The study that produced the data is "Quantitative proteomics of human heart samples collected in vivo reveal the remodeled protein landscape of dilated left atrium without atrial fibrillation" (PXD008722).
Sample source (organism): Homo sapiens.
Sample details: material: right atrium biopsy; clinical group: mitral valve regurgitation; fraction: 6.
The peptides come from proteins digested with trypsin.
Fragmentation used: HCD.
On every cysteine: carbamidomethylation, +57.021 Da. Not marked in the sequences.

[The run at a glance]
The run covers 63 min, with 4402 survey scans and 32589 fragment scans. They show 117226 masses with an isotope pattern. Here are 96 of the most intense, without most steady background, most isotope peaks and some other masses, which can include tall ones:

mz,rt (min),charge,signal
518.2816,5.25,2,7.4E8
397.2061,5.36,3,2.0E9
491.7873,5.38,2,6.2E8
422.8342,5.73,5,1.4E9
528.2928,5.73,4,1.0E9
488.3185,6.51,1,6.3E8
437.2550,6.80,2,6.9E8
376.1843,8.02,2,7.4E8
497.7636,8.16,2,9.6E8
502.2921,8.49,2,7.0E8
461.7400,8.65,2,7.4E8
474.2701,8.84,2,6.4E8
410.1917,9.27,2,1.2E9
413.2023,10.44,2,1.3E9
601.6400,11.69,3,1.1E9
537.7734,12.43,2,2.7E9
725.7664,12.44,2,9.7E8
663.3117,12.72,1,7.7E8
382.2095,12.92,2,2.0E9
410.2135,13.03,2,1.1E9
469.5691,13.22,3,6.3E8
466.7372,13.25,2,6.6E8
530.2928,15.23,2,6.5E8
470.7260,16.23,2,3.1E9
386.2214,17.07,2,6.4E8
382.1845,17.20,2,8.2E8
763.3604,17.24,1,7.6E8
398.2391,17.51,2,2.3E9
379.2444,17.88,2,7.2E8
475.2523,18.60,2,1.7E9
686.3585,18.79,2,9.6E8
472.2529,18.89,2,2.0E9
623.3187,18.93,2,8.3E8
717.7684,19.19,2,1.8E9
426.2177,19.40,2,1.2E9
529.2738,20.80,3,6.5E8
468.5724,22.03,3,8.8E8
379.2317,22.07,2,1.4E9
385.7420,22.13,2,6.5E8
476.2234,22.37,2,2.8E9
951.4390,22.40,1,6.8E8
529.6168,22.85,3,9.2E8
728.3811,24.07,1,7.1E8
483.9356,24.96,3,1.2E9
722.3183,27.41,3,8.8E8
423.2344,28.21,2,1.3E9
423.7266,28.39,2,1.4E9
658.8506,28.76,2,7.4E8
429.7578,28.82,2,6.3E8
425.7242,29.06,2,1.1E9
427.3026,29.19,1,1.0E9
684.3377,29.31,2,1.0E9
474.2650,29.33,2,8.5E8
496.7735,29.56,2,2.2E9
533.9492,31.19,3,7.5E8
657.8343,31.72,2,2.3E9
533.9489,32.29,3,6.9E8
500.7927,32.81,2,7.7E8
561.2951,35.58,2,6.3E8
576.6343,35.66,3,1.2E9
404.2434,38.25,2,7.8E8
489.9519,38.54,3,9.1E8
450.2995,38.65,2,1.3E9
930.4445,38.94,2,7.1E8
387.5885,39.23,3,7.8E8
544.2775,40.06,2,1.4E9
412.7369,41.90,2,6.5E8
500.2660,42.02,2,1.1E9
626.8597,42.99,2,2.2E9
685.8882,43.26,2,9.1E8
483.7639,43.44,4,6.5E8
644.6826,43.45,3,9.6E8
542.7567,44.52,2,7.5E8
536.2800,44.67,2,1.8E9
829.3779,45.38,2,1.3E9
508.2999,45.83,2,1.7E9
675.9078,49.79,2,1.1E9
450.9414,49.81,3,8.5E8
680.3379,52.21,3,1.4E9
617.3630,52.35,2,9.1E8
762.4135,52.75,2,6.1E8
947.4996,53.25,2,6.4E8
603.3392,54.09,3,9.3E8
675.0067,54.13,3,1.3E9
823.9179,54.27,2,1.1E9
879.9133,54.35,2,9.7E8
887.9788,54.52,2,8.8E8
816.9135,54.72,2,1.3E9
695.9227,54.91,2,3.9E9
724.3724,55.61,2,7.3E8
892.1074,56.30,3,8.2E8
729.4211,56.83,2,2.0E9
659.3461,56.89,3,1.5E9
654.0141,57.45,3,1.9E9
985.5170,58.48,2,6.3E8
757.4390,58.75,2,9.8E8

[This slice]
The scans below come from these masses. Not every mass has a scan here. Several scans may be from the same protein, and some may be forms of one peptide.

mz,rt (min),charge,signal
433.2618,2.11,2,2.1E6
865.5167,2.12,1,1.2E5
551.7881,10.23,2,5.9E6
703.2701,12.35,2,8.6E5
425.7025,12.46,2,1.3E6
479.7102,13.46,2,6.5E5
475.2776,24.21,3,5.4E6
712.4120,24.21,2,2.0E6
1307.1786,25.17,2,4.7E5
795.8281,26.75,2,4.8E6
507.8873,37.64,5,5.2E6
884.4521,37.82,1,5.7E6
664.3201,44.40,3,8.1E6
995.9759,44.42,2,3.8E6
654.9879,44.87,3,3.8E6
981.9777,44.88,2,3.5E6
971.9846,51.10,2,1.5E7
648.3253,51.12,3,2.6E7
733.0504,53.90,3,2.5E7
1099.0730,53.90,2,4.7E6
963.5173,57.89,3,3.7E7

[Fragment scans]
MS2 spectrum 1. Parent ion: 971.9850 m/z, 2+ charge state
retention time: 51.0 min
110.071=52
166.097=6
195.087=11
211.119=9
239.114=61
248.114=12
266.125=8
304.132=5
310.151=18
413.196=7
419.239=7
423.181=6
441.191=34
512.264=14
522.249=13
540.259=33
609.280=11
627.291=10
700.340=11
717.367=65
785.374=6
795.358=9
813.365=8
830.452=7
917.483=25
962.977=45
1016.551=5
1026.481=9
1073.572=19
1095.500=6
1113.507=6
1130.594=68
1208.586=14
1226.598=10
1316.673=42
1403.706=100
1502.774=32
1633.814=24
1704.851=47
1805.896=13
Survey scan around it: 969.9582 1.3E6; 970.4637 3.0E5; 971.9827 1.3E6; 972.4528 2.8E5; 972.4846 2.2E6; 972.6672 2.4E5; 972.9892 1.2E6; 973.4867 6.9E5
Suggested sequence: HTAMVSWGGVSIPNSPFR - 0.99
Source protein: Filamin-A (FLNA, P21333)
Ion assignments: {"419.239": "y3 +PFR", "717.367": "y6 +PNS", "830.452": "y7 +I", "917.483": "y8 +S", "1016.551": "y9 +V", "1073.572": "y10 +G", "1130.594": "y11 +G", "1316.673": "y12 +W", "1403.706": "y13 +S", "1502.774": "y14 +V", "1633.814": "y15 +M", "1704.851": "y16 +A", "1805.896": "y17 +T", "239.114": "b2 +HT", "310.151": "b3 +A", "441.191": "b4 +M", "540.259": "b5 +V", "627.291": "b6 +S", "813.365": "b7 +W", "1026.481": "b10 +GGV", "1113.507": "b11 +S", "1226.598": "b12 +I", "700.340": "y6-NH3", "423.181": "b4-H2O", "522.249": "b5-H2O", "609.280": "b6-H2O", "795.358": "b7-H2O", "1095.500": "b11-H2O", "1208.586": "b12-H2O", "211.119": "a2", "413.196": "a4", "512.264": "a5", "785.374": "a7", "962.977": "precursor-H2O 2+", "304.132": "internal TAM", "110.071": "immonium H"}

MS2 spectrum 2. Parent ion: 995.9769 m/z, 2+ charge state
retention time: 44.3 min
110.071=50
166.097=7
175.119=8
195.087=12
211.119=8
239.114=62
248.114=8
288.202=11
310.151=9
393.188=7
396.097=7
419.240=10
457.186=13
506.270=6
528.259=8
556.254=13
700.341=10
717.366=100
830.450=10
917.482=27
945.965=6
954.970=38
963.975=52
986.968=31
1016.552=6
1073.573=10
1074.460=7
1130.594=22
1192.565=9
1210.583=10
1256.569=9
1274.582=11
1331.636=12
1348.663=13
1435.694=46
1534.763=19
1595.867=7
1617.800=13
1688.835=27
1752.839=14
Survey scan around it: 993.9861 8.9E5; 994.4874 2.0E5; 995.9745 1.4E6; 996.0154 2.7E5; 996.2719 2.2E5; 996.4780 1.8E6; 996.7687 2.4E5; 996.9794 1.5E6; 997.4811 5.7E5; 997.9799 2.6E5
Against scan 1, the neutral mass is about 47.98 Da heavier. Shared peaks include that scan's b3, y3, y6, y7, y8, y9, y10 and y11. Moved by the same mass: scan 1's b10 to 1074.460, b12 to 1274.582, y16 to 1752.839.
Suggested sequence: HTAM[+15.9949]VSW[+31.9898]GGVSIPNSPFR - 0.90
Source protein: Filamin-A (FLNA, P21333)
Ion assignments: {"175.119": "y1 +R", "419.240": "y3 +PF", "506.270": "y4 +S", "717.366": "y6 +PN", "830.450": "y7 +I", "917.482": "y8 +S", "1016.552": "y9 +V", "1073.573": "y10 +G", "1130.594": "y11 +G", "1348.663": "y12 +W[+31.9898]", "1435.694": "y13 +S", "1534.763": "y14 +V", "1752.839": "y16 +AM[+15.9949]", "239.114": "b2 +HT", "310.151": "b3 +A", "457.186": "b4 +M[+15.9949]", "556.254": "b5 +V", "1074.460": "b10", "1274.582": "b12 +SI", "700.341": "y6-NH3", "1331.636": "y12-NH3", "1617.800": "y15-CH4SO", "1688.835": "y16-CH4SO", "393.188": "b4-CH4SO", "1210.583": "b12-CH4SO", "1256.569": "b12-H2O", "211.119": "a2", "528.259": "a5", "963.975": "precursor-CH4SO 2+", "986.968": "precursor-H2O 2+", "110.071": "immonium H"}

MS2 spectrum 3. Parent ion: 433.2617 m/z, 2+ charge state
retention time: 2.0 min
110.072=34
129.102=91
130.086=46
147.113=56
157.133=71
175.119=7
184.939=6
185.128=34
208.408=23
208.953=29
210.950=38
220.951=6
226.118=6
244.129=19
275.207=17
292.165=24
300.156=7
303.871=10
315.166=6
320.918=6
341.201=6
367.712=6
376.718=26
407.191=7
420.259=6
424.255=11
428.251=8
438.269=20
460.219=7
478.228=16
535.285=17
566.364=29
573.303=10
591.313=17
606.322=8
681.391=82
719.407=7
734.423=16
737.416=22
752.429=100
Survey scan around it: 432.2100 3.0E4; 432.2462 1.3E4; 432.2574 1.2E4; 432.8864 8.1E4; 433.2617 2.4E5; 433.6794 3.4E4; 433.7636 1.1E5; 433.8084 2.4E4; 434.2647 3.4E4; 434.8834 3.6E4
Suggested sequence: LADKYKK - 0.99
Source protein: Protein disulfide-isomerase A6 (PDIA6, Q15084)
Ion assignments: {"147.113": "y1 +K", "275.207": "y2 +K", "438.269": "y3 +Y", "566.364": "y4 +K", "681.391": "y5 +D", "341.201": "y5 2+", "752.429": "y6 +A", "376.718": "y6 2+", "185.128": "b2 +LA", "300.156": "b3 +D", "428.251": "b4 +K", "591.313": "b5 +Y", "719.407": "b6 +K", "129.102": "y1-H2O", "130.086": "y1-NH3", "420.259": "y3-H2O", "734.423": "y6-H2O", "367.712": "y6-H2O 2+", "573.303": "b5-H2O", "157.133": "a2", "424.255": "precursor-H2O 2+", "244.129": "internal DK", "292.165": "internal KY", "315.166": "internal ADK", "407.191": "internal DKY", "478.228": "internal ADKY", "535.285": "internal DKYK"}

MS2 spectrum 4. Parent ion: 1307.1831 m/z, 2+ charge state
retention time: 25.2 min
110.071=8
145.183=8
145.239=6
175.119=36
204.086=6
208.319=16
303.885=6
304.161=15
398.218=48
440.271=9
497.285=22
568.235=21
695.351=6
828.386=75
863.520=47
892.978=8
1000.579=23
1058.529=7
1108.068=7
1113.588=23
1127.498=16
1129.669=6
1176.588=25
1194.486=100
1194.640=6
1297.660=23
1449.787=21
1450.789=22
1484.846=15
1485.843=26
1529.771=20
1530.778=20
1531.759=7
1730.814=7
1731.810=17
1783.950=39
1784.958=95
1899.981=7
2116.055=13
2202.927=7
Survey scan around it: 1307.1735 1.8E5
Suggested sequence: LFHVSEDPSDLN[+0.9840]EKHPNLVHKR at M+1 - 0.85
Source protein: Glycogen debranching enzyme (AGL, P35573)
Ion assignments: {"175.119": "y1 +R", "440.271": "y3 +HK", "863.520": "y7", "1000.579": "y8 +H", "1485.843": "y12", "1784.958": "y15 +PSD", "892.978": "y15 2+", "1899.981": "y16 +D", "2116.055": "y18 +SE", "1058.529": "y18 2+", "1108.068": "y19 2+ +V", "1176.588": "y20 2+ +H", "398.218": "b3 +LFH", "497.285": "b4 +V", "828.386": "b7 +SED", "1127.498": "b10 +PSD", "695.351": "b6-H2O", "1731.810": "b15-H2O", "1297.660": "precursor-H2O 2+", "110.071": "immonium H"}

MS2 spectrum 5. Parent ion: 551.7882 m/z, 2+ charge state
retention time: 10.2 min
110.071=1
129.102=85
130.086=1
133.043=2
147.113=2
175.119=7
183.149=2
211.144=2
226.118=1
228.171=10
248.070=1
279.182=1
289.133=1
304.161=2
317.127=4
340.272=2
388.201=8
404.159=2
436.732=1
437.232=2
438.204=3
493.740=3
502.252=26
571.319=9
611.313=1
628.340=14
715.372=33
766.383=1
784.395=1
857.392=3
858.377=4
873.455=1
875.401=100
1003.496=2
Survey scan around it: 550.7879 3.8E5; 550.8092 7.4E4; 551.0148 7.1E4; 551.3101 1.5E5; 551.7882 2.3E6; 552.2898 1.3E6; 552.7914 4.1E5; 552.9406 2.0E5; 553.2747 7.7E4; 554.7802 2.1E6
Suggested sequence: VKCSGPGLER - 0.99
Source protein: Filamin-A (FLNA, P21333)
Ion assignments: {"175.119": "y1 +R", "304.161": "y2 +E", "571.319": "y5 +PGL", "628.340": "y6 +G", "715.372": "y7 +S", "875.401": "y8 +C", "438.204": "y8 2+", "1003.496": "y9 +K", "502.252": "y9 2+", "228.171": "b2 +VK", "388.201": "b3 +C", "611.313": "y6-NH3", "857.392": "y8-H2O", "858.377": "y8-NH3", "493.740": "y9-NH3 2+", "211.144": "b2-NH3", "248.070": "internal CS", "289.133": "internal KC", "133.043": "immonium C(cam)"}

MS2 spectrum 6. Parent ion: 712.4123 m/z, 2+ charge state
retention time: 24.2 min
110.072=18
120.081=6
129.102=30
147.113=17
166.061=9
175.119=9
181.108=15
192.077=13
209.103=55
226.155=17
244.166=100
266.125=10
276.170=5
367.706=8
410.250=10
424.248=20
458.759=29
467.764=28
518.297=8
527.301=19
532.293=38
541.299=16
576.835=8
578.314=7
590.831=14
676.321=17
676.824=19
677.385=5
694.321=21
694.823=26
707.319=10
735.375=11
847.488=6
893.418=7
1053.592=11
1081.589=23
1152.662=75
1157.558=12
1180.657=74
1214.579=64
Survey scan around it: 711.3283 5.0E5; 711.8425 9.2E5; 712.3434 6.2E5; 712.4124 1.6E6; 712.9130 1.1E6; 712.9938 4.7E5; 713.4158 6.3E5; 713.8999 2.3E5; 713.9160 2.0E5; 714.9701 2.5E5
Suggested sequence: LRNGHVGISFVPK - 0.99
Source protein: Filamin-A (FLNA, P21333)
Ion assignments: {"147.113": "y1 +K", "244.166": "y2 +P", "578.314": "b5", "677.385": "b6 +V", "367.706": "b7 2+ +G", "847.488": "b8 +I", "424.248": "b8 2+", "467.764": "b9 2+ +S", "1081.589": "b10 +F", "541.299": "b10 2+", "1180.657": "b11 +V", "590.831": "b11 2+", "129.102": "y1-H2O", "226.155": "y2-H2O", "458.759": "b9-H2O 2+", "532.293": "b10-H2O 2+", "1053.592": "a10", "1152.662": "a11", "110.072": "immonium H", "120.081": "immonium F"}

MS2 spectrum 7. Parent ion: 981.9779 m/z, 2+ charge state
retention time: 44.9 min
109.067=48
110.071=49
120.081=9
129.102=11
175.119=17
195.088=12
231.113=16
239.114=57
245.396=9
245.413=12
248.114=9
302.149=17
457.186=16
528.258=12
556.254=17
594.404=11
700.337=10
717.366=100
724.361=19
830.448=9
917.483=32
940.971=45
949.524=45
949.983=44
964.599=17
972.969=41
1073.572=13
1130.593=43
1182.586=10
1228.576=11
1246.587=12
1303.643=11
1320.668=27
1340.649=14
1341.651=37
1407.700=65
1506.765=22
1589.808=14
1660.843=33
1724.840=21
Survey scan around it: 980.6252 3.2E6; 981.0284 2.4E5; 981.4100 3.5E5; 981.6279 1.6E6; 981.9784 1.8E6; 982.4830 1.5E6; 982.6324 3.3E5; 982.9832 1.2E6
Relative to scan 1, this peptide measures about 19.99 Da heavier. Recurring here: that scan's b2, y6, y7, y8, y10 and y11. Shifted by that mass: that scan's b12 to 1246.587, y16 to 1724.840.
Suggested sequence: HTAM[+15.9949]VSW[+3.9949]GGVSIPNSPFR - 0.90
Source protein: Filamin-A (FLNA, P21333)
Ion assignments: {"175.119": "y1 +R", "717.366": "y6", "830.448": "y7 +I", "917.483": "y8 +S", "1073.572": "y10 +GV", "1130.593": "y11 +G", "1320.668": "y12 +W[+3.9949]", "1407.700": "y13 +S", "1506.765": "y14 +V", "1724.840": "y16 +AM[+15.9949]", "239.114": "b2 +HT", "457.186": "b4 +AM[+15.9949]", "556.254": "b5 +V", "1246.587": "b12", "700.337": "y6-NH3", "1303.643": "y12-NH3", "1589.808": "y15-CH4SO", "1660.843": "y16-CH4SO", "1182.586": "b12-CH4SO", "1228.576": "b12-H2O", "528.258": "a5", "949.983": "precursor-CH4SO 2+", "972.969": "precursor-H2O 2+", "110.071": "immonium H", "120.081": "immonium F"}

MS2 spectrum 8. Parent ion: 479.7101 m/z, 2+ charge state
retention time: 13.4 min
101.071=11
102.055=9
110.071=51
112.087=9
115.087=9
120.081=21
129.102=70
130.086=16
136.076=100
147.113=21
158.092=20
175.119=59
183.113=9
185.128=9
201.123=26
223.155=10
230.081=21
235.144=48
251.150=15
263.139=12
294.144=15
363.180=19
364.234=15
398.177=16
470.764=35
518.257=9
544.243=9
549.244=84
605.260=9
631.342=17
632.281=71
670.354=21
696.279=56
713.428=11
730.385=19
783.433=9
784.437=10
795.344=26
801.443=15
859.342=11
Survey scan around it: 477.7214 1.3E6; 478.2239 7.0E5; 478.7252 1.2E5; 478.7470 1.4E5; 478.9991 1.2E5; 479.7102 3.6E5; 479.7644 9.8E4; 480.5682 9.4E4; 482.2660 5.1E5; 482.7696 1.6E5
Suggested sequence: VYM[+15.9949]GEMGR - 0.99
Source protein: NADPH--cytochrome P450 reductase (POR, P16435)
Ion assignments: {"175.119": "y1 +R", "363.180": "y3 +MG", "549.244": "y5 +GE", "696.279": "y6 +M[+15.9949]", "859.342": "y7 +Y", "263.139": "b2 +VY", "158.092": "y1-NH3", "632.281": "y6-CH4SO", "795.344": "y7-CH4SO", "235.144": "a2", "102.055": "immonium E", "112.087": "immonium R-NH3", "136.076": "immonium Y"}

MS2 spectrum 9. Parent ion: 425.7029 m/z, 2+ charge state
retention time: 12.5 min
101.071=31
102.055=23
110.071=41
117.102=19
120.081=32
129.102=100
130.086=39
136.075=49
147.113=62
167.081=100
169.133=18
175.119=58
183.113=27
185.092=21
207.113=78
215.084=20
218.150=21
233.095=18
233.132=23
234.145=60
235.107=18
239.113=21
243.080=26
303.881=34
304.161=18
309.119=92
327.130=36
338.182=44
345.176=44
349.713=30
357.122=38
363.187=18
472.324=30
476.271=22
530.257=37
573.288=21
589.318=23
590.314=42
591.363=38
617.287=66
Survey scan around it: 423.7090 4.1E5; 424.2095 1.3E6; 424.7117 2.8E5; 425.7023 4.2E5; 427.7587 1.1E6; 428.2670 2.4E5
Suggested sequence: EMNLESK - 0.99
Source protein: Zinc finger protein 512 (ZNF512, Q96ME7)
Ion assignments: {"147.113": "y1 +K", "234.145": "y2 +S", "363.187": "y3 +E", "476.271": "y4 +L", "590.314": "y5 +N", "129.102": "y1-H2O", "130.086": "y1-NH3", "345.176": "y3-H2O", "573.288": "y5-NH3", "243.080": "b2-H2O", "357.122": "b3-H2O", "102.055": "a1", "233.095": "a2"}

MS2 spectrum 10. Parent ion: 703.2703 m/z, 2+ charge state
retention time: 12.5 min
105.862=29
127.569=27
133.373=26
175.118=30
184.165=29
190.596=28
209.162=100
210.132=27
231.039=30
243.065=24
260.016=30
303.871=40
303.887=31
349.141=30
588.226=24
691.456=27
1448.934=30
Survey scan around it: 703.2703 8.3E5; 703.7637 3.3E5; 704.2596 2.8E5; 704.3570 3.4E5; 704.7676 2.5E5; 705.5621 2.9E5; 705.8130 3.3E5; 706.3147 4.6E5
Suggested sequence: no confident match

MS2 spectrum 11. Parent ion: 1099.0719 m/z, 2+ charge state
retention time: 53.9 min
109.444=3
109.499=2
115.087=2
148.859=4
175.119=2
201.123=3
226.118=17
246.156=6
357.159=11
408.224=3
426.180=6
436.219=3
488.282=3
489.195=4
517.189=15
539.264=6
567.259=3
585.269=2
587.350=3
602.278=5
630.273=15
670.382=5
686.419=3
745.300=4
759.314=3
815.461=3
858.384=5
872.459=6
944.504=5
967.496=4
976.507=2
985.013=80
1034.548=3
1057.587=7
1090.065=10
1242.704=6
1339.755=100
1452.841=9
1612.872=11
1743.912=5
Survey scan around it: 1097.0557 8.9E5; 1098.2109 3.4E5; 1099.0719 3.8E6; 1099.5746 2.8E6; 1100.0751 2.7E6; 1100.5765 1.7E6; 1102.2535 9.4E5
Suggested sequence: EVPQMCIPGKIEEVVLEAR - 0.99
Source protein: Glycogen debranching enzyme (AGL, P35573)
Ion assignments: {"175.119": "y1 +R", "246.156": "y2 +A", "488.282": "y4 +LE", "587.350": "y5 +V", "686.419": "y6 +V", "815.461": "y7 +E", "944.504": "y8 +E", "1057.587": "y9 +I", "1242.704": "y11 +GK", "1339.755": "y12 +P", "670.382": "y12 2+", "1452.841": "y13 +I", "1612.872": "y14 +C", "1743.912": "y15 +M", "872.459": "y15 2+", "985.013": "y17 2+ +PQ", "1034.548": "y18 2+ +V", "585.269": "b5", "745.300": "b6 +C", "858.384": "b7 +I", "436.219": "b4-H2O", "567.259": "b5-H2O", "967.496": "b17-H2O 2+", "201.123": "a2", "1090.065": "precursor-H2O 2+", "226.118": "internal PQ", "357.159": "internal PQM", "517.189": "internal PQMC", "630.273": "internal PQMCI"}

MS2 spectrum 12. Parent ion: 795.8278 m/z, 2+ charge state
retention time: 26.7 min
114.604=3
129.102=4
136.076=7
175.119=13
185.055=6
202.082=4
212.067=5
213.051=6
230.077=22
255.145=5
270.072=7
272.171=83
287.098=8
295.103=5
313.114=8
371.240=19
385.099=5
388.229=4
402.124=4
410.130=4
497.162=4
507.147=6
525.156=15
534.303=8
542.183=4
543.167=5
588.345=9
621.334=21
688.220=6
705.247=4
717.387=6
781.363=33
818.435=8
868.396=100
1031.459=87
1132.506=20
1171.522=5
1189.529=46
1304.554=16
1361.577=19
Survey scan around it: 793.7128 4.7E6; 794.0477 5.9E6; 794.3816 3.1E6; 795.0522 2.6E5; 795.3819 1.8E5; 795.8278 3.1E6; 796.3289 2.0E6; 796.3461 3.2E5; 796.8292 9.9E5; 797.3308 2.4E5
Suggested sequence: DNGN[+0.9840]GTYSCSYVPR - 0.99
Source protein: Filamin-A (FLNA, P21333)
Ion assignments: {"175.119": "y1 +R", "272.171": "y2 +P", "371.240": "y3 +V", "534.303": "y4 +Y", "621.334": "y5 +S", "781.363": "y6 +C", "868.396": "y7 +S", "1031.459": "y8 +Y", "1132.506": "y9 +T", "1189.529": "y10 +G", "1304.554": "y11 +N[+0.9840]", "1361.577": "y12 +G", "230.077": "b2 +DN", "287.098": "b3 +G", "402.124": "b4 +N[+0.9840]", "255.145": "y2-NH3", "1171.522": "y10-H2O", "212.067": "b2-H2O", "213.051": "b2-NH3", "270.072": "b3-NH3", "385.099": "b4-NH3", "542.183": "b6-H2O", "543.167": "b6-NH3", "705.247": "b7-H2O", "202.082": "a2", "136.076": "immonium Y"}

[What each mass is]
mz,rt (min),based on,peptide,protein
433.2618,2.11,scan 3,LADKYKK,PDIA6
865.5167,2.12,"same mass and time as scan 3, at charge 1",LADKYKK,PDIA6
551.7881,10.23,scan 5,VKCSGPGLER,FLNA
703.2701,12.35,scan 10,unknown,-
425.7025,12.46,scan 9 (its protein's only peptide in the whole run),EMNLESK,ZNF512 (rests on one peptide)
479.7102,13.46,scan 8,VYM[+15.9949]GEMGR,POR
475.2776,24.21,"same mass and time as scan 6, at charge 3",LRNGHVGISFVPK,FLNA
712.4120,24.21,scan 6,LRNGHVGISFVPK,FLNA
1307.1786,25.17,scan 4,LFHVSEDPSDLN[+0.9840]EKHPNLVHKR at M+1,AGL
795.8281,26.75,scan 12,DNGN[+0.9840]GTYSCSYVPR,FLNA
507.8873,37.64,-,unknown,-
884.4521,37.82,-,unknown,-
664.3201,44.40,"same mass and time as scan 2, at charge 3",HTAM[+15.9949]VSW[+31.9898]GGVSIPNSPFR,FLNA
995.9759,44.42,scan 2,HTAM[+15.9949]VSW[+31.9898]GGVSIPNSPFR,FLNA
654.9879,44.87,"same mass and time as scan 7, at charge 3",HTAM[+15.9949]VSW[+3.9949]GGVSIPNSPFR,FLNA
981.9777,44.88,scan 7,HTAM[+15.9949]VSW[+3.9949]GGVSIPNSPFR,FLNA
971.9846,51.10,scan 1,HTAMVSWGGVSIPNSPFR,FLNA
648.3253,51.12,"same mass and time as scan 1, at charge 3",HTAMVSWGGVSIPNSPFR,FLNA
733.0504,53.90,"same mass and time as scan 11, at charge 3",EVPQMCIPGKIEEVVLEAR,AGL
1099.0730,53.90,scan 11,EVPQMCIPGKIEEVVLEAR,AGL
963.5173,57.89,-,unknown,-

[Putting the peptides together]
- Scans 1, 2, 5, 6, 7 and 12: 4 peptides of Filamin-A (FLNA, P21333). These scans cover residues 725-738, 743-760, 1163-1172 and 2002-2014 of its 2647 residues.
- Scans 4 and 11: 2 peptides of Glycogen debranching enzyme (AGL, P35573). These scans cover residues 762-780 and 1338-1359 of its 1532 residues.